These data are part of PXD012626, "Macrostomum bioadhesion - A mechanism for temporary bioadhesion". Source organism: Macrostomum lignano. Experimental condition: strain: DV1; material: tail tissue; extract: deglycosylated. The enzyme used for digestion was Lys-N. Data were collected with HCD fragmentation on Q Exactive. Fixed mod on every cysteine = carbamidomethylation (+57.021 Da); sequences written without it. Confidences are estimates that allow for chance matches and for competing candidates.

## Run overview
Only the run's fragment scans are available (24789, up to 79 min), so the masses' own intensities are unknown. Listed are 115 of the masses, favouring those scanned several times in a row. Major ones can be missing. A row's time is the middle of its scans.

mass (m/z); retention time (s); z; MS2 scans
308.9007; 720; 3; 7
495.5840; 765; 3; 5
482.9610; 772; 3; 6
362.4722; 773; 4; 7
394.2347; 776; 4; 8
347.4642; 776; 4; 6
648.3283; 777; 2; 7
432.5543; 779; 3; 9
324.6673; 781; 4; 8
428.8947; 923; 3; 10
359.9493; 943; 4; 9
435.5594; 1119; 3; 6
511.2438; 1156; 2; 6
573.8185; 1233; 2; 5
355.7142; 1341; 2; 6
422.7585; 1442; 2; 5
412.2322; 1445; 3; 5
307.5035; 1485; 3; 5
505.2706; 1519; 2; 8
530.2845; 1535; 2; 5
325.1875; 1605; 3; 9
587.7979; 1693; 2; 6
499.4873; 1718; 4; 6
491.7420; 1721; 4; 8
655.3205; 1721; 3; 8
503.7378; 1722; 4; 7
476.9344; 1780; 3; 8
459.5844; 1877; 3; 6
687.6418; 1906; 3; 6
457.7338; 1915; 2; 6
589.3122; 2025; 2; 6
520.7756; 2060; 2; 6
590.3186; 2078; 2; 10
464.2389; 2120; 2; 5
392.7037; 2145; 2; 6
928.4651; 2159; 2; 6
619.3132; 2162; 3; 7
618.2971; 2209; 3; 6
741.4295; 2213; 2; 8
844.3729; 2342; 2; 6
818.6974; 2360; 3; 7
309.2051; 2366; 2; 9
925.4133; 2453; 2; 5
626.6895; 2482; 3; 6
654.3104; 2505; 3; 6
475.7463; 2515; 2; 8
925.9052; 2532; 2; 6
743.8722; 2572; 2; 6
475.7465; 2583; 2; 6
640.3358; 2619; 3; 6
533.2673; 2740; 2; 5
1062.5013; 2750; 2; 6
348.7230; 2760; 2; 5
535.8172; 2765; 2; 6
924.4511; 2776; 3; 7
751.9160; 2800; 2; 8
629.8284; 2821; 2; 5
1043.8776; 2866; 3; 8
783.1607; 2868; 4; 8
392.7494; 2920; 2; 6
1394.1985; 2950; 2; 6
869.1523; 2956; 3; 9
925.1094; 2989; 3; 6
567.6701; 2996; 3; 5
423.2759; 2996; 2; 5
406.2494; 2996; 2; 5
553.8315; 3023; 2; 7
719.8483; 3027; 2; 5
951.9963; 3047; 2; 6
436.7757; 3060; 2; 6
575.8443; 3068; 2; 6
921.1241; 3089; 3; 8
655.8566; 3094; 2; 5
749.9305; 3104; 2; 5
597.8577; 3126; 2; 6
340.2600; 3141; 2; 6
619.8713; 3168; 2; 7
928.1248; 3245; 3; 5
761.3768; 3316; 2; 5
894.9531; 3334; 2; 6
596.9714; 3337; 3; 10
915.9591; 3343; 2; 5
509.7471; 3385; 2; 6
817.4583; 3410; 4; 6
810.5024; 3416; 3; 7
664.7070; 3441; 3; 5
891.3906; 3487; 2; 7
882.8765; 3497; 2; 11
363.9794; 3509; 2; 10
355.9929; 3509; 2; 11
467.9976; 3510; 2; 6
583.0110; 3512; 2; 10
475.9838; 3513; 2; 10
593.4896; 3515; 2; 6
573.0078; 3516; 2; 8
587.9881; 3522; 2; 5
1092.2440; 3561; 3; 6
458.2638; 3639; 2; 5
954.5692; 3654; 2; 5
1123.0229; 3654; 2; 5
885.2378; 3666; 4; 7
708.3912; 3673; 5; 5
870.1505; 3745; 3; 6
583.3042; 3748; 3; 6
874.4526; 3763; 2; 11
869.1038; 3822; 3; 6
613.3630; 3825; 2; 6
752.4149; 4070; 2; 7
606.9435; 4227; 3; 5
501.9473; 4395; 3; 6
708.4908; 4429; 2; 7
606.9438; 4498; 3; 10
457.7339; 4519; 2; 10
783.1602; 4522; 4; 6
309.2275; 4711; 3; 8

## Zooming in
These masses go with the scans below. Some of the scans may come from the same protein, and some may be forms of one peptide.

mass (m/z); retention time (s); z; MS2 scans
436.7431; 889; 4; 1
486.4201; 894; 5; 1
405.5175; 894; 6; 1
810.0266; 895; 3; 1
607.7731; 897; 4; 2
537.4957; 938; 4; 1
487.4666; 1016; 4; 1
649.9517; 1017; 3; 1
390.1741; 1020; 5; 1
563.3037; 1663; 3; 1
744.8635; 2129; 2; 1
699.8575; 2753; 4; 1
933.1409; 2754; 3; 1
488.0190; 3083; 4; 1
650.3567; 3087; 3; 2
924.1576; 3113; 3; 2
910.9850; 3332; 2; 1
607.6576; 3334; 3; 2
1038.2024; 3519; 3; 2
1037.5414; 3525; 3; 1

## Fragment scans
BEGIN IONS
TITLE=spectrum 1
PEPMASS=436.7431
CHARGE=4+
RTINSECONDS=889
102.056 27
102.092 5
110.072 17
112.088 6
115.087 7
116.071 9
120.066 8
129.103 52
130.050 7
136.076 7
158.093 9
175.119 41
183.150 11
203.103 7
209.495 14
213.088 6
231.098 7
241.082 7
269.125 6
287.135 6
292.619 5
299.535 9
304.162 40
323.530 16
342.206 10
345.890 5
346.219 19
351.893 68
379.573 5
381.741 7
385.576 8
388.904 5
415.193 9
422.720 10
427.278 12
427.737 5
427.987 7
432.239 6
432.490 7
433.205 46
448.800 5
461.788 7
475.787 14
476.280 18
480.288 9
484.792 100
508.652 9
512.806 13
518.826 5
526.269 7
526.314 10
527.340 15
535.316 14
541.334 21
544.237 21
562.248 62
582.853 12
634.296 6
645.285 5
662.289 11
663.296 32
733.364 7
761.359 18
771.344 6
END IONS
Matched peaks: 102.056 [immonium E] | 112.088 [immonium R-NH3] | 158.093 [y1-NH3] | 175.119 [y1] | 203.103 [TE-CO internal] | 213.088 [TE-H2O internal] | 231.098 [TE internal] | 287.135 [y2-NH3] | 304.162 [y2] | 323.530 [b9³⁺] | 415.193 [y3-H2O] | 427.278 [b8²⁺] | 432.239 [p-H2O⁴⁺] | 432.490 [p-NH3⁴⁺] | 433.205 [y3] | 475.787 [b9-H2O²⁺] | 476.280 [b9-NH3²⁺] | 484.792 [b9²⁺] | 541.334 [b10²⁺] | 544.237 [y4-H2O] | 562.248 [y4] | 582.853 [b11-H2O²⁺] | 645.285 [y5-H2O] | 663.296 [y5]
Best hit: KRRGVKAGDLTEEER, 0.99
Protein: Uncharacterized protein (BOX15_Mlig011902g1, A0A267GWM3)

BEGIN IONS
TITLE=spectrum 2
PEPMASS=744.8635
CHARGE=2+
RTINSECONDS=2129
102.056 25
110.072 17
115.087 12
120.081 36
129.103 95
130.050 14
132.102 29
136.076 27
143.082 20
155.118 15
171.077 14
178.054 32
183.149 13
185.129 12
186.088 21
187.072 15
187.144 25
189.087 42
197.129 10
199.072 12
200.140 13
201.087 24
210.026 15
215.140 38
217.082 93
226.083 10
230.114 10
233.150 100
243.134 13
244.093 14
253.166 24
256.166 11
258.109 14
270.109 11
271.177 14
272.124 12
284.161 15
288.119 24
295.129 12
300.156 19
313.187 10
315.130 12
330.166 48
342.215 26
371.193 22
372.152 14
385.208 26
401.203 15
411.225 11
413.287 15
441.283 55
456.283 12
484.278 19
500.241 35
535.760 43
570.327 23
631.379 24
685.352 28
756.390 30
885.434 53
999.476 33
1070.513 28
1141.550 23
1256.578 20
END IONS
Matched peaks: 102.056 [immonium E] | 115.087 [AA-CO internal] | 132.102 [y1] | 143.082 [AA internal] | 186.088 [NA internal] | 187.072 [DA internal] | 189.087 [DT-CO internal] | 199.072 [DT-H2O internal] | 200.140 [b2] | 201.087 [AE internal] | 215.140 [y2-H2O] | 217.082 [DT internal] | 226.083 [EN-H2O internal] | 233.150 [y2] | 244.093 [EN internal] | 253.166 [b3-H2O] | 258.109 [AAD internal] | 270.109 [ADT-H2O internal] | 271.177 [b3] | 288.119 [ADT internal] | 300.156 [AVE internal] | 313.187 [AAAV internal] | 315.130 [AEN internal] | 330.166 [y3-H2O] | 342.215 [b4] | 371.193 [AAVE internal] | 372.152 [NAAD internal] | 401.203 [y4-H2O] | 413.287 [a5] | 441.283 [b5] | 500.241 [b10²⁺] | 535.760 [b11²⁺] | 570.327 [b6] | 685.352 [b7] | 756.390 [b8] | 885.434 [b9] | 999.476 [b10] | 1070.513 [b11] | 1141.550 [b12] | 1256.578 [b13]
Best hit: KAAAVEDAENAADTL, 0.99
Protein: Uncharacterized protein (BOX15_Mlig011902g1, A0A267GWM3)

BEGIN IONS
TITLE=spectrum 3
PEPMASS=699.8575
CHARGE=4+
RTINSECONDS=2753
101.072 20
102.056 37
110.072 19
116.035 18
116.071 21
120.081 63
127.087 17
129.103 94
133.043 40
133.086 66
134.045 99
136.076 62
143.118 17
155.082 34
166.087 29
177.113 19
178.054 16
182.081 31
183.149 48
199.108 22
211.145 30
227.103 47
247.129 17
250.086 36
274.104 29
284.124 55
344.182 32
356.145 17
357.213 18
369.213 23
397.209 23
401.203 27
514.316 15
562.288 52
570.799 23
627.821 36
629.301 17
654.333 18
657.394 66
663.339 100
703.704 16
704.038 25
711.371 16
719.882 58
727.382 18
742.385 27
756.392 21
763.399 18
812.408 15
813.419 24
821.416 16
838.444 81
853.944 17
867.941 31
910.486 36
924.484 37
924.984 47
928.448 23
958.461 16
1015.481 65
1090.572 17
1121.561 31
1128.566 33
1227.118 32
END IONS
Matched peaks: 101.072 [immonium Q] | 102.056 [immonium E] | 116.035 [y1-H2O] | 129.103 [b2²⁺] | 134.045 [y1] | 247.129 [y2] | 274.104 [SDA internal] | 284.124 [EGP internal] | 344.182 [y3] | 356.145 [PEE internal] | 369.213 [b7-NH3²⁺] | 397.209 [EGPL internal] | 401.203 [y4] | 562.288 [b10-NH3²⁺] | 570.799 [b10²⁺] | 627.821 [b11²⁺] | 654.333 [b12-H2O²⁺] | 657.394 [b6] | 663.339 [b12²⁺] | 703.704 [b19³⁺] | 704.038 [b19³⁺ isotope] | 711.371 [b13-NH3²⁺] | 719.882 [b13²⁺] | 727.382 [b20³⁺] | 756.392 [b21³⁺] | 763.399 [b14²⁺] | 1090.572 [b20²⁺] | 1227.118 [b23²⁺]
Best hit: KKADLTPEEQNALSDALRQASEGPLD, 0.99
Protein: Uncharacterized protein (BOX15_Mlig011902g1, A0A267GWM3)

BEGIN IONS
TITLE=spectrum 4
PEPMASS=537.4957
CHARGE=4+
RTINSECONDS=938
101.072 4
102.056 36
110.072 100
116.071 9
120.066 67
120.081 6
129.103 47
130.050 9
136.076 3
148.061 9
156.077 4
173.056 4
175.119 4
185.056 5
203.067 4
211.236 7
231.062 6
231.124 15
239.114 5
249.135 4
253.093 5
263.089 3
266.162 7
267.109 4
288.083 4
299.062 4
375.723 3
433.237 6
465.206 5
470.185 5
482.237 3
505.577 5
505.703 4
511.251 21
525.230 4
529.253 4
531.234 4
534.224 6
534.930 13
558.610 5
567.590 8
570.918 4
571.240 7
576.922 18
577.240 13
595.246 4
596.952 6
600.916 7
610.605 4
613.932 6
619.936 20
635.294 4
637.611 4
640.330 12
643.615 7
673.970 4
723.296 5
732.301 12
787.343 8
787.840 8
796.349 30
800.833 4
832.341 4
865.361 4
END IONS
Matched peaks: 102.056 [y1-H2O] | 110.072 [immonium H] | 120.066 [y1] | 120.081 [immonium F] | 173.056 [DG internal] | 239.114 [HT internal] | 249.135 [b2-NH3] | 253.093 [HD internal] | 266.162 [b2] | 267.109 [HE internal] | 465.206 [b4-NH3] | 482.237 [b4] | 531.234 [b14³⁺] | 576.922 [b15³⁺] | 619.936 [b16³⁺] | 643.615 [b17³⁺] | 787.343 [b14-H2O²⁺] | 787.840 [b14-NH3²⁺] | 796.349 [b14²⁺]
Best hit: KHTDKDGHHDASFDHEAVT, 0.90
Protein: Reticulocalbin-3 (BOX15_Mlig024316g1, A0A267GP25)

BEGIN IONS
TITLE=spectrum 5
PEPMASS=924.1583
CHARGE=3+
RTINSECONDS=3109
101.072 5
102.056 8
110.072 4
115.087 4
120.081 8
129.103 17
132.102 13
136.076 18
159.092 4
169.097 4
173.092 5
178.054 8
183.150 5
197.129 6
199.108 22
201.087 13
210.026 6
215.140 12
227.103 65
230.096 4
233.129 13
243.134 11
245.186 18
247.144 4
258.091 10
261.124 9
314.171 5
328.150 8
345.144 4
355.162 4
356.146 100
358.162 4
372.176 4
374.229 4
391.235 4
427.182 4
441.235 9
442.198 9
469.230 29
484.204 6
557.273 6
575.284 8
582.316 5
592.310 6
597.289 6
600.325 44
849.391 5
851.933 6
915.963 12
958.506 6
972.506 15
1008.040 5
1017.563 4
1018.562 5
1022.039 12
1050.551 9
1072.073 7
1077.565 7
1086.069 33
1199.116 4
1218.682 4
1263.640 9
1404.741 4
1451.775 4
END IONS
Matched peaks: 101.072 [immonium Q] | 102.056 [immonium E] | 132.102 [y1] | 136.076 [immonium Y] | 245.186 [y2] | 355.162 [GAPE internal] | 356.146 [PEE internal] | 372.176 [EEL internal] | 374.229 [y3] | 391.235 [b3] | 427.182 [APEE internal] | 469.230 [PEEL internal] | 575.284 [b5-NH3] | 582.316 [y5-H2O] | 592.310 [b5] | 600.325 [y5] | 849.391 [b7] | 851.933 [b15²⁺] | 915.963 [b16²⁺] | 972.506 [b17²⁺] | 1022.039 [b18²⁺] | 1050.551 [b19²⁺] | 1077.565 [b20-NH3²⁺] | 1086.069 [b20²⁺] | 1199.116 [b22²⁺] | 1263.640 [b23²⁺]
Best hit: KVYSNPCPVSTDRVVQLVGAPEELL, 0.99
Protein: K Homology domain-containing protein (BOX15_Mlig033523g1, A0A267GC81)

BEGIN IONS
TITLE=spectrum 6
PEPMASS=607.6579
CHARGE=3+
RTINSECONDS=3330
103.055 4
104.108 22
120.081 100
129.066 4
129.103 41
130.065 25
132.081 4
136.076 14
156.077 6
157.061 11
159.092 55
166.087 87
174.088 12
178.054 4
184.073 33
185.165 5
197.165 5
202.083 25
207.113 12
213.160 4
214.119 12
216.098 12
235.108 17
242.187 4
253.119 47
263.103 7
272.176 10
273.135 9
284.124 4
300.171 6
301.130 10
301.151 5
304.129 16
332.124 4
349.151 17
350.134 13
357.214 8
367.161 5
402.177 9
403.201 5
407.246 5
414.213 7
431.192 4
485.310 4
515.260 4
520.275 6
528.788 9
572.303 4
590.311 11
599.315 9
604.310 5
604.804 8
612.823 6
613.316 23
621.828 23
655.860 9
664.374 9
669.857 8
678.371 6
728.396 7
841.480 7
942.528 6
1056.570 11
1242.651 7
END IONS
Matched peaks: 120.081 [immonium F] | 159.092 [immonium W] | 166.087 [y1] | 174.088 [NS-CO internal] | 184.073 [NS-H2O internal] | 185.165 [IV-CO internal] | 202.083 [NS internal] | 213.160 [IV internal] | 214.119 [VN internal] | 216.098 [TN internal] | 235.108 [y2-H2O] | 242.187 [b2] | 253.119 [y2] | 272.176 [WI-CO internal] | 273.135 [NW-CO internal] | 300.171 [WI internal] | 301.130 [NW internal] | 301.151 [VNS internal] | 349.151 [y3-H2O] | 350.134 [y3-NH3] | 357.214 [b3] | 367.161 [y3] | 402.177 [TNW internal] | 414.213 [NWI internal] | 485.310 [b4] | 515.260 [LTNW internal] | 520.275 [b9-NH3²⁺] | 528.788 [b9²⁺] | 612.823 [b10-H2O²⁺] | 613.316 [b10-NH3²⁺] | 621.828 [b10²⁺] | 669.857 [b11-NH3²⁺] | 678.371 [b11²⁺] | 728.396 [b6] | 841.480 [b7] | 942.528 [b8] | 1056.570 [b9] | 1242.651 [b10]
Best hit: KIDKNELTNWIVNSF, 0.99
Protein: Reticulocalbin-3 (BOX15_Mlig024316g1, A0A267GP25)

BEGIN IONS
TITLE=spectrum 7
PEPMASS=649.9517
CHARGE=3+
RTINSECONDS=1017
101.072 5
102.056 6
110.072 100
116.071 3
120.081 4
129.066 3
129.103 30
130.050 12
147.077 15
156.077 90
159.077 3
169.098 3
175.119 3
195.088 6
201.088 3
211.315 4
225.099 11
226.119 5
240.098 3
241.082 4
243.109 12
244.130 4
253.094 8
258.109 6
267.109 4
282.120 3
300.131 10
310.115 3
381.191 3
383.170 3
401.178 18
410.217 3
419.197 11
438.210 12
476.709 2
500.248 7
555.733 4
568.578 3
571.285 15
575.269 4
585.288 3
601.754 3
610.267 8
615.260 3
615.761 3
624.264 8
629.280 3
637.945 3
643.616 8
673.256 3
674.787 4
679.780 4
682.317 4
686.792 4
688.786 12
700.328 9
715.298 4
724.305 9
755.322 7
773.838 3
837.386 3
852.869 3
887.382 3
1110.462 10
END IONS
Matched peaks: 102.056 [immonium E] | 110.072 [immonium H] | 120.081 [immonium F] | 156.077 [y1] | 159.077 [AS internal] | 195.088 [GH internal] | 201.088 [EA internal] | 225.099 [y2-H2O] | 226.119 [b2-H2O] | 243.109 [y2] | 244.130 [b2] | 253.094 [HD internal] | 267.109 [HE internal] | 282.120 [y3-H2O] | 300.131 [y3] | 310.115 [DGH internal] | 383.170 [y4-H2O] | 401.178 [y4] | 410.217 [a4] | 419.197 [y8²⁺] | 438.210 [b4] | 476.709 [y9²⁺] | 500.248 [y5] | 555.733 [b10²⁺] | 568.578 [y16³⁺] | 571.285 [y6] | 575.269 [b5] | 615.260 [b11-H2O²⁺] | 615.761 [b11-H2O²⁺ isotope] | 624.264 [b11²⁺] | 629.280 [y12²⁺] | 643.616 [p-H2O³⁺] | 679.780 [b12-H2O²⁺] | 682.317 [y7-H2O] | 686.792 [y13²⁺] | 688.786 [b12²⁺] | 700.328 [y7] | 715.298 [b13-H2O²⁺] | 724.305 [b13²⁺] | 755.322 [y14²⁺] | 773.838 [b14²⁺] | 837.386 [y8] | 852.869 [b16²⁺] | 887.382 [b17-H2O²⁺] | 1110.462 [b10]
Best hit: KDGHHDASFDHEAVTGSH at M+1, 0.99
Protein: Reticulocalbin-3 (BOX15_Mlig024316g1, A0A267GP25)

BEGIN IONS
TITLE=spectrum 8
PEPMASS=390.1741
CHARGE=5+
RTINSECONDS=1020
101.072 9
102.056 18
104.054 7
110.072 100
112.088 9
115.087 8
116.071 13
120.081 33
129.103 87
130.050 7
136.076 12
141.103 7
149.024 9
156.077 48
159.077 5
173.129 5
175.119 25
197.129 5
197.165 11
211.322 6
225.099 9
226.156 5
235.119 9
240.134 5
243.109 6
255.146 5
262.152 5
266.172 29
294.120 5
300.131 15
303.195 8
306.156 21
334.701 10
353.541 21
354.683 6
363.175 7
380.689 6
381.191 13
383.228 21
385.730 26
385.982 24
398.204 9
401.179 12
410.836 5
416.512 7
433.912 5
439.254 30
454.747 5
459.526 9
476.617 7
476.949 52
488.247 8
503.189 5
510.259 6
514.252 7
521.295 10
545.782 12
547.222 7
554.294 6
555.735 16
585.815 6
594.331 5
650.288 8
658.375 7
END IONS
Matched peaks: 102.056 [immonium E] | 110.072 [immonium H] | 120.081 [immonium F] | 156.077 [y1] | 225.099 [y2-H2O] | 243.109 [y2] | 300.131 [y3] | 401.179 [y4] | 416.512 [b11³⁺] | 459.526 [b12³⁺] | 547.222 [b10-NH3²⁺] | 555.735 [b10²⁺]
Best hit: KDGHHDASFDHEAVTGSH, 0.90
Protein: Reticulocalbin-3 (BOX15_Mlig024316g1, A0A267GP25)

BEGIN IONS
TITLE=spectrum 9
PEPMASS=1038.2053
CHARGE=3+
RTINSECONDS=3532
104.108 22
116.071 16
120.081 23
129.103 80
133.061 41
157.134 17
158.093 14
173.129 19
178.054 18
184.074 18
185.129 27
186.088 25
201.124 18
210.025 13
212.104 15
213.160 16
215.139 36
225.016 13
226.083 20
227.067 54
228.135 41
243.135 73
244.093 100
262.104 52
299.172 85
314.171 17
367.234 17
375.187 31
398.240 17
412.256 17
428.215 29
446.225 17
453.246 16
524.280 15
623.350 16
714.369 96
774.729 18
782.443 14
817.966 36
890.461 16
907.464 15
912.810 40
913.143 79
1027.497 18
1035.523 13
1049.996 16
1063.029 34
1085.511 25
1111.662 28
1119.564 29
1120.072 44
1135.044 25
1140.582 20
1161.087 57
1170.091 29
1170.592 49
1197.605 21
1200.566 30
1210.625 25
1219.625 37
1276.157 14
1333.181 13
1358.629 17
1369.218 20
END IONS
Matched peaks: 133.061 [y1] | 244.093 [y2-H2O] | 262.104 [y2] | 299.172 [NAL internal] | 314.171 [ALE internal] | 375.187 [y3] | 398.240 [VLNA internal] | 412.256 [LNAL internal] | 428.215 [y4-H2O] | 446.225 [y4] | 714.369 [b6] | 1027.497 [b9] | 1063.029 [b20²⁺] | 1119.564 [b21²⁺] | 1120.072 [b21²⁺ isotope] | 1140.582 [b10] | 1161.087 [b22-H2O²⁺] | 1170.091 [b22²⁺] | 1170.592 [b22²⁺ isotope] | 1197.605 [b11] | 1210.625 [b23-H2O²⁺] | 1219.625 [b23²⁺] | 1276.157 [b24²⁺] | 1333.181 [b25²⁺]
Best hit: KVLEEDPESLGLSDAEARNALTVLNALEN at M+2, 0.45; KVLEEDPESIGLSDAEARNALTVLNALEN at M+2, 0.45
I/L variants: identical fragment masses.
Protein: Uncharacterized protein (BOX15_Mlig011902g1, A0A267GWM3)

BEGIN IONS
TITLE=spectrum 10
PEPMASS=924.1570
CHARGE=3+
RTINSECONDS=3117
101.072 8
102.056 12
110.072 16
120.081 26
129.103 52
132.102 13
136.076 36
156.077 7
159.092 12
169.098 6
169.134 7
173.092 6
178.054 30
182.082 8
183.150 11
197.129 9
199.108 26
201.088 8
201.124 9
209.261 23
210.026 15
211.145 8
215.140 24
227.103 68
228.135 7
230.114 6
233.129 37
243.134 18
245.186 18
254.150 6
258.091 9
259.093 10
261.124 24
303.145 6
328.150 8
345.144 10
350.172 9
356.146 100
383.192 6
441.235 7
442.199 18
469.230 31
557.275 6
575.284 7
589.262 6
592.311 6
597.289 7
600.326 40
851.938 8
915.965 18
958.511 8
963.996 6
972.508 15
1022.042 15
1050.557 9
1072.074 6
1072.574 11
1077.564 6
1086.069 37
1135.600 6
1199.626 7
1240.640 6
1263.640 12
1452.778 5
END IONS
The same precursor as scan 5 and at about the same time. Recurring here: that scan's b17²⁺, b18²⁺, b19²⁺, b20²⁺, b23²⁺, y1, y2 and y5.
Matched peaks: 101.072 [immonium Q] | 102.056 [immonium E] | 132.102 [y1] | 136.076 [immonium Y] | 211.145 [b2-NH3] | 228.135 [VGA internal] | 245.186 [y2] | 350.172 [VYS internal] | 356.146 [PEE internal] | 469.230 [PEEL internal] | 575.284 [b5-NH3] | 592.311 [b5] | 600.326 [y5] | 851.938 [b15²⁺] | 915.965 [b16²⁺] | 963.996 [b17-NH3²⁺] | 972.508 [b17²⁺] | 1022.042 [b18²⁺] | 1050.557 [b19²⁺] | 1077.564 [b20-NH3²⁺] | 1086.069 [b20²⁺] | 1263.640 [b23²⁺]
Best hit: KVYSNPCPVSTDRVVQLVGAPEELL, 0.90
Protein: K Homology domain-containing protein (BOX15_Mlig033523g1, A0A267GC81)

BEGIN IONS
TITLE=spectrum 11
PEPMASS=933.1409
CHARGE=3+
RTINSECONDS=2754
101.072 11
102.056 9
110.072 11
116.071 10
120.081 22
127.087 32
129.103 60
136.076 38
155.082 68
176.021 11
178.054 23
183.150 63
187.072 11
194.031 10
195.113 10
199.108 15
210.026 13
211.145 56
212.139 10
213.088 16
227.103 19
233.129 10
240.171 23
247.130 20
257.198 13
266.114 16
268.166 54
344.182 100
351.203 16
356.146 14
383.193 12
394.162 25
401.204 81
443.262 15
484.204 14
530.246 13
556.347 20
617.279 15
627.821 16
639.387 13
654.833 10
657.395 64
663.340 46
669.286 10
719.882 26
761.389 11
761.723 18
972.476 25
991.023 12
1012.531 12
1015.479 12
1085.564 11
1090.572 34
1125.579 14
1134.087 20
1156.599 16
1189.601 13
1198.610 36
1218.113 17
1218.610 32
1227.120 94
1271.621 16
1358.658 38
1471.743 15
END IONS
Matched peaks: 101.072 [immonium Q] | 102.056 [immonium E] | 127.087 [GP-CO internal] | 129.103 [b2²⁺] | 155.082 [GP internal] | 183.150 [PL-CO internal] | 187.072 [AD internal] | 199.108 [TP internal] | 211.145 [PL internal] | 227.103 [PE internal] | 240.171 [b2-NH3] | 247.130 [y2] | 257.198 [b2] | 268.166 [GPL internal] | 344.182 [y3] | 356.146 [PEE internal] | 383.193 [y4-H2O] | 401.204 [y4] | 443.262 [b4] | 484.204 [PEEQ internal] | 530.246 [y5] | 556.347 [b5] | 617.279 [y6] | 627.821 [b11²⁺] | 639.387 [b6-H2O] | 654.833 [b12-NH3²⁺] | 657.395 [b6] | 663.340 [b12²⁺] | 669.286 [PEEQNA internal] | 719.882 [b13²⁺] | 972.476 [y9] | 991.023 [b18²⁺] | 1012.531 [b9] | 1085.564 [y10] | 1090.572 [b20²⁺] | 1125.579 [b21-NH3²⁺] | 1134.087 [b21²⁺] | 1156.599 [y11] | 1189.601 [b22-H2O²⁺] | 1198.610 [b22²⁺] | 1218.113 [b23-H2O²⁺] | 1218.610 [b23-NH3²⁺] | 1227.120 [b23²⁺] | 1271.621 [y12] | 1358.658 [y13] | 1471.743 [y14]
Best hit: KKADLTPEEQNALSDALRQASEGPLD at M+1, 0.99
Protein: Uncharacterized protein (BOX15_Mlig011902g1, A0A267GWM3)

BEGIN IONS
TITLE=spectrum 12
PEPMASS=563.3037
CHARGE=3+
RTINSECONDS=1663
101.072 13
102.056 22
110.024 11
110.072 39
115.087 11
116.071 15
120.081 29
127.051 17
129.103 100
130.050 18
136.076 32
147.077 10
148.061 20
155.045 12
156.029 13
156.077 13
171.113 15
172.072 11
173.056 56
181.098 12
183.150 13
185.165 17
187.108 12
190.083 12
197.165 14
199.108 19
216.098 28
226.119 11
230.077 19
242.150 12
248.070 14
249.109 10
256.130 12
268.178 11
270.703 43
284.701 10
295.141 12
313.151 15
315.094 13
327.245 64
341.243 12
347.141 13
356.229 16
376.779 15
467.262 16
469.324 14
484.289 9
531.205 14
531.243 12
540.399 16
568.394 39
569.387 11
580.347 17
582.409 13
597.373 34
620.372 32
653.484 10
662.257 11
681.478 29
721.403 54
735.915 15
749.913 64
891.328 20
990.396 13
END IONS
Matched peaks: 172.072 [y2-H2O] | 173.056 [y2-NH3] | 190.083 [y2] | 230.077 [y3-NH3] | 268.178 [b2-NH3] | 284.701 [b5²⁺] | 341.243 [b6²⁺] | 469.324 [b4] | 540.399 [a5] | 568.394 [b5] | 620.372 [b11²⁺] | 653.484 [a6] | 681.478 [b6] | 721.403 [b13²⁺] | 749.913 [b14²⁺] | 891.328 [y9-NH3] | 990.396 [y10-NH3]
Best hit: KRLAVLVGRMDSDGNG, 0.90
Protein: Reticulocalbin-3 (BOX15_Mlig024316g1, A0A267GP25)

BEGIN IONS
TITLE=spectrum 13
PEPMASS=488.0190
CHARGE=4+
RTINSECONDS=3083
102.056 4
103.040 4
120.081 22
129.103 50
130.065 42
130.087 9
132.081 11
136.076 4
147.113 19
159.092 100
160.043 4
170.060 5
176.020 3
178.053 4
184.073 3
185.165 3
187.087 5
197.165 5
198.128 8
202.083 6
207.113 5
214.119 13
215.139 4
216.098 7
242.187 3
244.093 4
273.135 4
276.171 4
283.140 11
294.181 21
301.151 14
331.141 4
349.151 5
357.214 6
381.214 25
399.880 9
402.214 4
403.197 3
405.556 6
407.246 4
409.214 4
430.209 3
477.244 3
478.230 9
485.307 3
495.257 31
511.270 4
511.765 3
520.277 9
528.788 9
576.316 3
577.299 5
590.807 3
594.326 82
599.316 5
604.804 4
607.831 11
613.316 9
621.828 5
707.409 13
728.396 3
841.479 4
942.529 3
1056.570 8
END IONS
Relative to scan 6, the neutral mass is about 128.10 Da heavier. Shared peaks include that scan's b3, b4, b6, b7, b8, b9, b9²⁺ and b10²⁺. Shifted by that mass: that scan's y1 to 294.181 (y2 here), y2 to 381.214 (y3 here), y3 to 495.257 (y4 here).
Matched peaks: 102.056 [immonium E] | 120.081 [immonium F] | 129.103 [y1-H2O] | 130.087 [y1-NH3] | 147.113 [y1] | 159.092 [immonium W] | 184.073 [NS-H2O internal] | 202.083 [NS internal] | 214.119 [VN internal] | 215.139 [LT internal] | 216.098 [TN internal] | 242.187 [b2] | 244.093 [NE internal] | 276.171 [y2-H2O] | 283.140 [VNS-H2O internal] | 294.181 [y2] | 301.151 [VNS internal] | 331.141 [NSF-H2O internal] | 349.151 [NSF internal] | 357.214 [b3] | 381.214 [y3] | 477.244 [y4-H2O] | 478.230 [y4-NH3] | 485.307 [b4] | 495.257 [y4] | 520.277 [b9-NH3²⁺] | 528.788 [b9²⁺] | 576.316 [y5-H2O] | 577.299 [y5-NH3] | 594.326 [y5] | 613.316 [b10-NH3²⁺] | 621.828 [b10²⁺] | 707.409 [y6] | 728.396 [b6] | 841.479 [b7] | 942.529 [b8] | 1056.570 [b9]
Best hit: KIDKNELTNWIVNSFK, 0.99
Protein: Reticulocalbin-3 (BOX15_Mlig024316g1, A0A267GP25)

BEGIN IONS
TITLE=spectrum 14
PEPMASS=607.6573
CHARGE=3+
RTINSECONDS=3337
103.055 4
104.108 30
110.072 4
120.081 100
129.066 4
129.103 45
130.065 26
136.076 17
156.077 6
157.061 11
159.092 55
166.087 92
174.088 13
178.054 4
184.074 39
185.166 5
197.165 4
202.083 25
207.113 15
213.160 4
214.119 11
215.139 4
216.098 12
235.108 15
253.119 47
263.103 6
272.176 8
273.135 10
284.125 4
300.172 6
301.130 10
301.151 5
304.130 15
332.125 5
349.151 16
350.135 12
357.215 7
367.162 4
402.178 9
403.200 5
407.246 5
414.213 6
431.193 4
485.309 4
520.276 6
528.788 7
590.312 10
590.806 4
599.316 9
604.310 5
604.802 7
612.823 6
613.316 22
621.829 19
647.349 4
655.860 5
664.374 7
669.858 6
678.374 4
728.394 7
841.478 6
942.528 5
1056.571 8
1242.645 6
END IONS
Same precursor as scan 6 and at about the same time. The peaks in common include scan 6's b9, b9²⁺, b10, b10²⁺, b11²⁺, y1, y2 and y3.
Matched peaks: 120.081 [immonium F] | 159.092 [immonium W] | 166.087 [y1] | 174.088 [NS-CO internal] | 184.074 [NS-H2O internal] | 185.166 [IV-CO internal] | 202.083 [NS internal] | 213.160 [IV internal] | 214.119 [VN internal] | 215.139 [LT internal] | 216.098 [TN internal] | 235.108 [y2-H2O] | 253.119 [y2] | 272.176 [WI-CO internal] | 273.135 [NW-CO internal] | 300.172 [WI internal] | 301.130 [NW internal] | 301.151 [VNS internal] | 349.151 [y3-H2O] | 350.135 [y3-NH3] | 357.215 [b3] | 367.162 [y3] | 402.178 [TNW internal] | 414.213 [NWI internal] | 485.309 [b4] | 520.276 [b9-NH3²⁺] | 528.788 [b9²⁺] | 612.823 [b10-H2O²⁺] | 613.316 [b10-NH3²⁺] | 621.829 [b10²⁺] | 669.858 [b11-NH3²⁺] | 678.374 [b11²⁺] | 728.394 [b6] | 841.478 [b7] | 942.528 [b8] | 1056.571 [b9] | 1242.645 [b10]
Best hit: KIDKNELTNWIVNSF, 0.99
Protein: Reticulocalbin-3 (BOX15_Mlig024316g1, A0A267GP25)

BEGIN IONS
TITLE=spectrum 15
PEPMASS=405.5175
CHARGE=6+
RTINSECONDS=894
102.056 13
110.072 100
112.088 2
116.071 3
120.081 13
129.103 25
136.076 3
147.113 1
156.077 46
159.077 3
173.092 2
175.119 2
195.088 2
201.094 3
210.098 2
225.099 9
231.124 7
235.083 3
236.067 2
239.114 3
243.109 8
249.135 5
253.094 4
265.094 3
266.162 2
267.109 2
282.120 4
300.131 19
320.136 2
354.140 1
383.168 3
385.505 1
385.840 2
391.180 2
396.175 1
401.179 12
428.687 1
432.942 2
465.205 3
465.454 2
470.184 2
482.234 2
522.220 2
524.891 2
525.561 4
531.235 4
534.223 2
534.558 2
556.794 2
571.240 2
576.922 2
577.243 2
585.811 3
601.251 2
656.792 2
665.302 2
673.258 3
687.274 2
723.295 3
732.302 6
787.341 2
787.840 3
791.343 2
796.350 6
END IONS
Relative to scan 4, the neutral mass is about 281.11 Da heavier. The peaks in common include scan 4's b2, b4, b14²⁺, b14³⁺ and b15³⁺. Shifted by that mass: scan 4's y1 to 401.179 (y4 here).
Matched peaks: 102.056 [immonium E] | 110.072 [immonium H] | 120.081 [immonium F] | 156.077 [y1] | 159.077 [AS internal] | 195.088 [GH internal] | 201.094 [y4²⁺] | 225.099 [y2-H2O] | 239.114 [HT internal] | 243.109 [y2] | 249.135 [b2-NH3] | 253.094 [HD internal] | 266.162 [b2] | 267.109 [HE internal] | 282.120 [y3-H2O] | 300.131 [y3] | 354.140 [HTD internal] | 383.168 [y4-H2O] | 391.180 [b10³⁺] | 396.175 [y11³⁺] | 401.179 [y4] | 465.205 [b4-NH3] | 482.234 [b4] | 531.235 [b14³⁺] | 576.922 [b15³⁺] | 656.792 [b12-NH3²⁺] | 665.302 [b12²⁺] | 787.341 [b14-H2O²⁺] | 787.840 [b14-NH3²⁺] | 796.350 [b14²⁺]
Best hit: KHTDKDGHHDASFDHEAVTGSH, 0.99
Protein: Reticulocalbin-3 (BOX15_Mlig024316g1, A0A267GP25)

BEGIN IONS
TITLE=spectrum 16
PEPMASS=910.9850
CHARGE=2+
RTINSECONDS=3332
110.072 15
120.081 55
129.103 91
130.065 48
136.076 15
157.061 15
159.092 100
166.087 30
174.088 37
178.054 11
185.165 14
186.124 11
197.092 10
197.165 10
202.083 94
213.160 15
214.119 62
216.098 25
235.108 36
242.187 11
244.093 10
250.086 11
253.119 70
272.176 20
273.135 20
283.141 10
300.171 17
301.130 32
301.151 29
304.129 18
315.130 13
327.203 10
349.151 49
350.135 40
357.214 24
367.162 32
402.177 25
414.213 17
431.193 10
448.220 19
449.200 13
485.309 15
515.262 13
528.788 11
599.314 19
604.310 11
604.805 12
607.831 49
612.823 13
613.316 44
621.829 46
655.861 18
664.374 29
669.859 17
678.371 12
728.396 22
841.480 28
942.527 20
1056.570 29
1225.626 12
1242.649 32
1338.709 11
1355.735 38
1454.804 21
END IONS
The same neutral mass as scan 6, in a different charge state and at about the same time. Recurring here: that scan's b9, b9²⁺, b10, b10²⁺, b11²⁺, y1, y2 and y3.
Matched peaks: 120.081 [immonium F] | 159.092 [immonium W] | 166.087 [y1] | 174.088 [NS-CO internal] | 185.165 [IV-CO internal] | 186.124 [VN-CO internal] | 202.083 [NS internal] | 213.160 [IV internal] | 214.119 [VN internal] | 216.098 [TN internal] | 235.108 [y2-H2O] | 242.187 [b2] | 244.093 [NE internal] | 253.119 [y2] | 272.176 [WI-CO internal] | 273.135 [NW-CO internal] | 283.141 [VNS-H2O internal] | 300.171 [WI internal] | 301.130 [NW internal] | 301.151 [VNS internal] | 327.203 [IVN internal] | 349.151 [y3-H2O] | 350.135 [y3-NH3] | 357.214 [b3] | 367.162 [y3] | 402.177 [TNW internal] | 414.213 [NWI internal] | 448.220 [y4-H2O] | 449.200 [y4-NH3] | 485.309 [b4] | 515.262 [LTNW internal] | 528.788 [b9²⁺] | 612.823 [b10-H2O²⁺] | 613.316 [b10-NH3²⁺] | 621.829 [b10²⁺] | 669.859 [b11-NH3²⁺] | 678.371 [b11²⁺] | 728.396 [b6] | 841.480 [b7] | 942.527 [b8] | 1056.570 [b9] | 1225.626 [b10-NH3] | 1242.649 [b10] | 1338.709 [b11-NH3] | 1355.735 [b11] | 1454.804 [b12]
Best hit: KIDKNELTNWIVNSF, 0.99
Protein: Reticulocalbin-3 (BOX15_Mlig024316g1, A0A267GP25)

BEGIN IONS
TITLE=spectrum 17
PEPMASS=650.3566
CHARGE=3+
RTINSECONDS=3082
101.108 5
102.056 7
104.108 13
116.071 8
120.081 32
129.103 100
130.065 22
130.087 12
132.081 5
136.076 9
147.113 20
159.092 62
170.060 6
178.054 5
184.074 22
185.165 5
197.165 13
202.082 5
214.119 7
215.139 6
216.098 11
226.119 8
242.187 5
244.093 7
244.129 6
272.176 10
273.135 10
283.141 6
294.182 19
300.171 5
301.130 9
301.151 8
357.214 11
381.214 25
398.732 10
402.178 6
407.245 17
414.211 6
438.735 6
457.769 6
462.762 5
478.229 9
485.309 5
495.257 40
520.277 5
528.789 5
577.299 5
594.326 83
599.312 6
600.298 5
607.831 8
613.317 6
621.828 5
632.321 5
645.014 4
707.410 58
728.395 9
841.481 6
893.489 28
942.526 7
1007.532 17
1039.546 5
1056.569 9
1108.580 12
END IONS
Same neutral mass as scan 13, at another charge and at about the same time. The peaks in common include that scan's b9²⁺, b10²⁺, y1, y2, y3, y4, y5 and y6.
Matched peaks: 101.108 [a1] | 102.056 [immonium E] | 120.081 [immonium F] | 129.103 [y1-H2O] | 130.087 [y1-NH3] | 147.113 [y1] | 159.092 [immonium W] | 184.074 [NS-H2O internal] | 202.082 [NS internal] | 214.119 [VN internal] | 215.139 [LT internal] | 216.098 [TN internal] | 242.187 [b2] | 244.093 [NE internal] | 244.129 [DK internal] | 272.176 [WI-CO internal] | 273.135 [NW-CO internal] | 283.141 [VNS-H2O internal] | 294.182 [y2] | 300.171 [WI internal] | 301.130 [NW internal] | 301.151 [VNS internal] | 357.214 [b3] | 381.214 [y3] | 402.178 [TNW internal] | 438.735 [y7-NH3²⁺] | 462.762 [b8-H2O²⁺] | 478.229 [y4-NH3] | 485.309 [b4] | 495.257 [y4] | 520.277 [b9-NH3²⁺] | 528.789 [b9²⁺] | 577.299 [y5-NH3] | 594.326 [y5] | 613.317 [b10-NH3²⁺] | 621.828 [b10²⁺] | 707.410 [y6] | 728.395 [b6] | 841.481 [b7] | 893.489 [y7] | 942.526 [b8] | 1007.532 [y8] | 1039.546 [b9-NH3] | 1056.569 [b9] | 1108.580 [y9]
Best hit: KIDKNELTNWIVNSFK, 0.99
Protein: Reticulocalbin-3 (BOX15_Mlig024316g1, A0A267GP25)

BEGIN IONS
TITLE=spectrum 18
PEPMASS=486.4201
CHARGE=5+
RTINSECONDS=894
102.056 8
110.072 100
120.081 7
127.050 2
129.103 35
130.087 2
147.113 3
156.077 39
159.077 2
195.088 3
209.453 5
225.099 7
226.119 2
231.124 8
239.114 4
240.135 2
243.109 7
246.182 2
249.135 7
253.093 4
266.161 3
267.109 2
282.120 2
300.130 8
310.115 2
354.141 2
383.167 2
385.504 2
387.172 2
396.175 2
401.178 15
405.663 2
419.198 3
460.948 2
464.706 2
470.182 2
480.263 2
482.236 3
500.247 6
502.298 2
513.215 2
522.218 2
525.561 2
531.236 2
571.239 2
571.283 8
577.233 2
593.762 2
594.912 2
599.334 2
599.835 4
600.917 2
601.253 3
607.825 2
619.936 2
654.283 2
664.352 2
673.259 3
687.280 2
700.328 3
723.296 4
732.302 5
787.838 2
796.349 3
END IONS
The same neutral mass as scan 15, at another charge and at about the same time. Shared peaks include scan 15's b4, b14²⁺, b14³⁺, y1, y2, y3, y4 and y11³⁺.
Matched peaks: 102.056 [immonium E] | 110.072 [immonium H] | 120.081 [immonium F] | 156.077 [y1] | 159.077 [AS internal] | 195.088 [GH internal] | 225.099 [y2-H2O] | 239.114 [HT internal] | 243.109 [y2] | 249.135 [b2-NH3] | 253.093 [HD internal] | 266.161 [b2] | 267.109 [HE internal] | 282.120 [y3-H2O] | 300.130 [y3] | 310.115 [DGH internal] | 354.141 [HTD internal] | 383.167 [y4-H2O] | 396.175 [y11³⁺] | 401.178 [y4] | 419.198 [y8²⁺] | 482.236 [b4] | 500.247 [y5] | 531.236 [b14³⁺] | 571.283 [y6] | 593.762 [y11²⁺] | 619.936 [b16³⁺] | 700.328 [y7] | 787.838 [b14-NH3²⁺] | 796.349 [b14²⁺]
Best hit: KHTDKDGHHDASFDHEAVTGSH, 0.99
Protein: Reticulocalbin-3 (BOX15_Mlig024316g1, A0A267GP25)

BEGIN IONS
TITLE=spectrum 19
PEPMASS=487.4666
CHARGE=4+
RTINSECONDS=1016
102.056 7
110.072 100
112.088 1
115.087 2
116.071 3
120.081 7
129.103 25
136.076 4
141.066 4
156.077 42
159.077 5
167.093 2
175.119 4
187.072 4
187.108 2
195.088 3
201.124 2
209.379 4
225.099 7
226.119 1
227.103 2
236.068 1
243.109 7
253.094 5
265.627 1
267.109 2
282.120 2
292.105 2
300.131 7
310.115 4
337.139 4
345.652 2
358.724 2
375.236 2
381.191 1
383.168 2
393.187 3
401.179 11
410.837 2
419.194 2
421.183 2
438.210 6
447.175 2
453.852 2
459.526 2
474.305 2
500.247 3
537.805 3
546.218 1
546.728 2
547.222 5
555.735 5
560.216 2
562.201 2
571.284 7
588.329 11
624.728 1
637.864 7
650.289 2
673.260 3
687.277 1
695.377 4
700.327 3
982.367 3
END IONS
The same neutral mass as scan 8, at another charge and at about the same time. The peaks in common include scan 8's b10²⁺, b12³⁺, y1, y2, y3 and y4.
Matched peaks: 102.056 [immonium E] | 110.072 [immonium H] | 120.081 [immonium F] | 141.066 [AS-H2O internal] | 156.077 [y1] | 159.077 [AS internal] | 167.093 [GH-CO internal] | 187.072 [DA internal] | 195.088 [GH internal] | 201.124 [VT internal] | 225.099 [y2-H2O] | 226.119 [b2-H2O] | 227.103 [b2-NH3] | 243.109 [y2] | 253.094 [HD internal] | 267.109 [HE internal] | 282.120 [y3-H2O] | 300.131 [y3] | 310.115 [DGH internal] | 337.139 [b6-NH3²⁺] | 345.652 [b6²⁺] | 383.168 [y4-H2O] | 401.179 [y4] | 419.194 [y8²⁺] | 421.183 [b4-NH3] | 438.210 [b4] | 447.175 [DGHH internal] | 459.526 [b12³⁺] | 500.247 [y5] | 546.728 [b10-H2O²⁺] | 547.222 [b10-NH3²⁺] | 555.735 [b10²⁺] | 571.284 [y6] | 700.327 [y7]
Best hit: KDGHHDASFDHEAVTGSH, 0.99
Protein: Reticulocalbin-3 (BOX15_Mlig024316g1, A0A267GP25)

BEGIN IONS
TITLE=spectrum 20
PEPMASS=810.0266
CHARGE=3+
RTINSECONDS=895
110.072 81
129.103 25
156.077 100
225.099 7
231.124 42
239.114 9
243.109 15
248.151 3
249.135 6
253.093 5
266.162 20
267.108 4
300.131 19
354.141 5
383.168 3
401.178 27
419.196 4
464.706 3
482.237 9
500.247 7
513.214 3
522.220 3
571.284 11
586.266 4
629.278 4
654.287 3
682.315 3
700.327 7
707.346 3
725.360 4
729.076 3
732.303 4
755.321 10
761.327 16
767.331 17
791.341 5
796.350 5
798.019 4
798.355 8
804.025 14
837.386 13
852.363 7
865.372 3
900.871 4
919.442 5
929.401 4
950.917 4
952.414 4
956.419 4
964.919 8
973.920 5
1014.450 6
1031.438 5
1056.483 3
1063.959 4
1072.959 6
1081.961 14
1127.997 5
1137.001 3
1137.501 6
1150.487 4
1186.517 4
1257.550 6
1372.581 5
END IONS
The same neutral mass as scan 15, in a different charge state and at about the same time. Recurring here: that scan's b2, b4, b14²⁺, y1, y2, y3 and y4.
Matched peaks: 110.072 [immonium H] | 156.077 [y1] | 225.099 [y2-H2O] | 239.114 [HT internal] | 243.109 [y2] | 248.151 [b2-H2O] | 249.135 [b2-NH3] | 253.093 [HD internal] | 266.162 [b2] | 267.108 [HE internal] | 300.131 [y3] | 354.141 [HTD internal] | 383.168 [y4-H2O] | 401.178 [y4] | 419.196 [y8²⁺] | 482.237 [b4] | 500.247 [y5] | 571.284 [y6] | 586.266 [b10²⁺] | 629.278 [y12²⁺] | 682.315 [y7-H2O] | 700.327 [y7] | 707.346 [b6-H2O] | 725.360 [b6] | 755.321 [y14²⁺] | 767.331 [y21³⁺] | 796.350 [b14²⁺] | 804.025 [p-H2O³⁺] | 837.386 [y8] | 852.363 [y16²⁺] | 900.871 [y17-H2O²⁺] | 919.442 [b8] | 929.401 [b16²⁺] | 952.414 [y9] | 964.919 [b17²⁺] | 973.920 [y18²⁺] | 1014.450 [b18²⁺] | 1031.438 [y19²⁺] | 1072.959 [y20-H2O²⁺] | 1081.961 [y20²⁺] | 1127.997 [b21-H2O²⁺] | 1137.001 [b21²⁺] | 1137.501 [b21²⁺ isotope] | 1150.487 [y21²⁺] | 1186.517 [y11] | 1257.550 [y12] | 1372.581 [y13]
Best hit: KHTDKDGHHDASFDHEAVTGSH, 0.99
Protein: Reticulocalbin-3 (BOX15_Mlig024316g1, A0A267GP25)

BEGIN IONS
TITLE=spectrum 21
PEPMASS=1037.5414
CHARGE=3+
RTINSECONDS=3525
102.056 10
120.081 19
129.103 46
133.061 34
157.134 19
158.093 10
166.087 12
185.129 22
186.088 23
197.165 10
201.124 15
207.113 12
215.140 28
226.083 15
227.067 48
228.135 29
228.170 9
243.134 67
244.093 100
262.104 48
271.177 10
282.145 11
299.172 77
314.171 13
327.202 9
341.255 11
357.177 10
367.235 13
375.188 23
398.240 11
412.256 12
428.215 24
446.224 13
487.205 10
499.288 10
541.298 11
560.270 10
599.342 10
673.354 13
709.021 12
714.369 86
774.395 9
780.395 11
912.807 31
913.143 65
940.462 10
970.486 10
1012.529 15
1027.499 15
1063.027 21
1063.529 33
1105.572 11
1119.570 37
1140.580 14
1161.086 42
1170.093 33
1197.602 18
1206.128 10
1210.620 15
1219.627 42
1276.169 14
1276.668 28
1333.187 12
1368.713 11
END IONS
Matched peaks: 102.056 [immonium E] | 133.061 [y1] | 157.134 [AL-CO internal] | 158.093 [NA-CO internal] | 185.129 [AL internal] | 186.088 [NA internal] | 201.124 [SL internal] | 215.140 [LT internal] | 228.135 [LN internal] | 228.170 [b2] | 243.134 [LE internal] | 244.093 [y2-H2O] | 262.104 [y2] | 299.172 [NAL internal] | 314.171 [ALE internal] | 327.202 [VLN internal] | 341.255 [b3] | 357.177 [y3-H2O] | 375.188 [y3] | 398.240 [VLNA internal] | 412.256 [LNAL internal] | 428.215 [y4-H2O] | 446.224 [y4] | 487.205 [LEED internal] | 560.270 [y5] | 599.342 [b5] | 673.354 [y6] | 714.369 [b6] | 940.462 [b8] | 970.486 [b18²⁺] | 1027.499 [b9] | 1063.027 [b20²⁺] | 1063.529 [b20²⁺ isotope] | 1119.570 [b21²⁺] | 1140.580 [b10] | 1161.086 [b22-H2O²⁺] | 1170.093 [b22²⁺] | 1197.602 [b11] | 1210.620 [b23-H2O²⁺] | 1219.627 [b23²⁺] | 1276.169 [b24²⁺] | 1276.668 [b24²⁺ isotope] | 1333.187 [b25²⁺] | 1368.713 [b26²⁺]
Best hit: KVLEEDPESLGLSDAEARNALTVLNALEN, 0.45; KVLEEDPESIGLSDAEARNALTVLNALEN, 0.45
I/L variants: identical fragment masses.
Protein: Uncharacterized protein (BOX15_Mlig011902g1, A0A267GWM3)

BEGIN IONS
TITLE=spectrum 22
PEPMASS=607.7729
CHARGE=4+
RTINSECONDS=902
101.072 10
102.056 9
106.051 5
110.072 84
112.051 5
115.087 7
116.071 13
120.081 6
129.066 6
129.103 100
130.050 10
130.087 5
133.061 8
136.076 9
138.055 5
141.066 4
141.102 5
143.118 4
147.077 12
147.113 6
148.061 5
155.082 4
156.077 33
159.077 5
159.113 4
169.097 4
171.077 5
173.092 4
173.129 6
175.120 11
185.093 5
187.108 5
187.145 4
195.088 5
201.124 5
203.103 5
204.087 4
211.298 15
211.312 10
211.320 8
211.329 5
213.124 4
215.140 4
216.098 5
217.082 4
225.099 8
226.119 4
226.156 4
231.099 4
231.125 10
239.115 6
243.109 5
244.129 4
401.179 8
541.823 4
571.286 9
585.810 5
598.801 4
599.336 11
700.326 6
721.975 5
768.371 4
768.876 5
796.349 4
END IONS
The same neutral mass as scan 15, at another charge and at about the same time. Recurring here: that scan's b14²⁺, y1, y2 and y4.
Matched peaks: 102.056 [immonium E] | 110.072 [immonium H] | 120.081 [immonium F] | 156.077 [y1] | 225.099 [y2-H2O] | 243.109 [y2] | 401.179 [y4] | 571.286 [y6] | 700.326 [y7] | 796.349 [b14²⁺]
Best hit: KHTDKDGHHDASFDHEAVTGSH, 0.90
Protein: Reticulocalbin-3 (BOX15_Mlig024316g1, A0A267GP25)

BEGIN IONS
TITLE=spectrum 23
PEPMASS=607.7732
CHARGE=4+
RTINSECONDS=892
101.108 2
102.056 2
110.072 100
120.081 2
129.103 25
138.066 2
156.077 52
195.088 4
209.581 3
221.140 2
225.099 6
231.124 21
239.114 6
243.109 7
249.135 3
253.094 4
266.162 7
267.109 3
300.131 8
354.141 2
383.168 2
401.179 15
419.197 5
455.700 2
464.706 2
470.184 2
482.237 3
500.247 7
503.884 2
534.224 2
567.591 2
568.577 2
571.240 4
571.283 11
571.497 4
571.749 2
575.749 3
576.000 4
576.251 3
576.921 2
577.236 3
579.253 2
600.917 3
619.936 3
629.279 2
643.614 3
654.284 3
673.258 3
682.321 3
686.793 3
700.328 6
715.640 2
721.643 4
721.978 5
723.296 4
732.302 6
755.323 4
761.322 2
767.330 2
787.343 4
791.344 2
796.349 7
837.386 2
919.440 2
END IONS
Same neutral mass as scan 18, at another charge and at about the same time. Shared peaks include scan 18's y1, y2, y3, y4, y5, y6, y7 and y8²⁺.
Matched peaks: 101.108 [a1] | 102.056 [immonium E] | 110.072 [immonium H] | 120.081 [immonium F] | 138.066 [y1-H2O] | 156.077 [y1] | 195.088 [GH internal] | 225.099 [y2-H2O] | 239.114 [HT internal] | 243.109 [y2] | 249.135 [b2-NH3] | 253.094 [HD internal] | 266.162 [b2] | 267.109 [HE internal] | 300.131 [y3] | 354.141 [HTD internal] | 383.168 [y4-H2O] | 401.179 [y4] | 419.197 [y8²⁺] | 482.237 [b4] | 500.247 [y5] | 503.884 [y14³⁺] | 568.577 [y16³⁺] | 571.283 [y6] | 575.749 [y21⁴⁺] | 576.000 [y21⁴⁺ isotope] | 576.251 [y21⁴⁺ 2nd isotope] | 576.921 [b15³⁺] | 619.936 [b16³⁺] | 629.279 [y12²⁺] | 643.614 [b17³⁺] | 682.321 [y7-H2O] | 686.793 [y13²⁺] | 700.328 [y7] | 721.643 [y20³⁺] | 721.978 [y20³⁺ isotope] | 755.323 [y14²⁺] | 767.330 [y21³⁺] | 787.343 [b14-H2O²⁺] | 796.349 [b14²⁺] | 837.386 [y8] | 919.440 [b8]
Best hit: KHTDKDGHHDASFDHEAVTGSH, 0.99
Protein: Reticulocalbin-3 (BOX15_Mlig024316g1, A0A267GP25)

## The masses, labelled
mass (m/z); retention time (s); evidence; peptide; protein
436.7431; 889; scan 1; KRRGVKAGDLTEEER; Uncharacterized protein (A0A267GWM3)
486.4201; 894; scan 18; KHTDKDGHHDASFDHEAVTGSH; Reticulocalbin-3 (A0A267GP25)
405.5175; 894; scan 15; KHTDKDGHHDASFDHEAVTGSH; Reticulocalbin-3 (A0A267GP25)
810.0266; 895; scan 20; KHTDKDGHHDASFDHEAVTGSH; Reticulocalbin-3 (A0A267GP25)
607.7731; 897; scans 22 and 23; KHTDKDGHHDASFDHEAVTGSH; Reticulocalbin-3 (A0A267GP25)
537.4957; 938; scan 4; KHTDKDGHHDASFDHEAVT; Reticulocalbin-3 (A0A267GP25)
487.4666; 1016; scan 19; KDGHHDASFDHEAVTGSH; Reticulocalbin-3 (A0A267GP25)
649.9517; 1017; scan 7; KDGHHDASFDHEAVTGSH at M+1; Reticulocalbin-3 (A0A267GP25)
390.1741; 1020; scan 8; KDGHHDASFDHEAVTGSH; Reticulocalbin-3 (A0A267GP25)
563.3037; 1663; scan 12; KRLAVLVGRMDSDGNG; Reticulocalbin-3 (A0A267GP25)
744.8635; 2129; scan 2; KAAAVEDAENAADTL; Uncharacterized protein (A0A267GWM3)
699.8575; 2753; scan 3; KKADLTPEEQNALSDALRQASEGPLD; Uncharacterized protein (A0A267GWM3)
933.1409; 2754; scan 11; KKADLTPEEQNALSDALRQASEGPLD at M+1; Uncharacterized protein (A0A267GWM3)
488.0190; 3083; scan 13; KIDKNELTNWIVNSFK; Reticulocalbin-3 (A0A267GP25)
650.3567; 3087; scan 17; KIDKNELTNWIVNSFK; Reticulocalbin-3 (A0A267GP25)
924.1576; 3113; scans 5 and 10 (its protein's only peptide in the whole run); KVYSNPCPVSTDRVVQLVGAPEELL; K Homology domain-containing protein (A0A267GC81) (rests on one peptide)
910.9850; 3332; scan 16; KIDKNELTNWIVNSF; Reticulocalbin-3 (A0A267GP25)
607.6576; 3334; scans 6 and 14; KIDKNELTNWIVNSF; Reticulocalbin-3 (A0A267GP25)
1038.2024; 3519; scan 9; KVLEEDPESLGLSDAEARNALTVLNALEN at M+2 (I or L uncertain); Uncharacterized protein (A0A267GWM3)
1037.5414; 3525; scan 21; KVLEEDPESLGLSDAEARNALTVLNALEN (I or L uncertain); Uncharacterized protein (A0A267GWM3)

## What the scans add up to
- Scans 1, 2, 3, 9, 11 and 21: 4 peptides of Uncharacterized protein (BOX15_Mlig011902g1, A0A267GWM3). These scans cover residues 40-65, 90-104, 188-202 and 234-262 of its 7337 residues.
- Scans 4, 6, 7, 8, 12, 13, 14, 15, 16, 17, 18, 19, 20, 22 and 23: 6 peptides of Reticulocalbin-3 (BOX15_Mlig024316g1, A0A267GP25). These scans cover residues 38-59 and 75-106 of its 320 residues.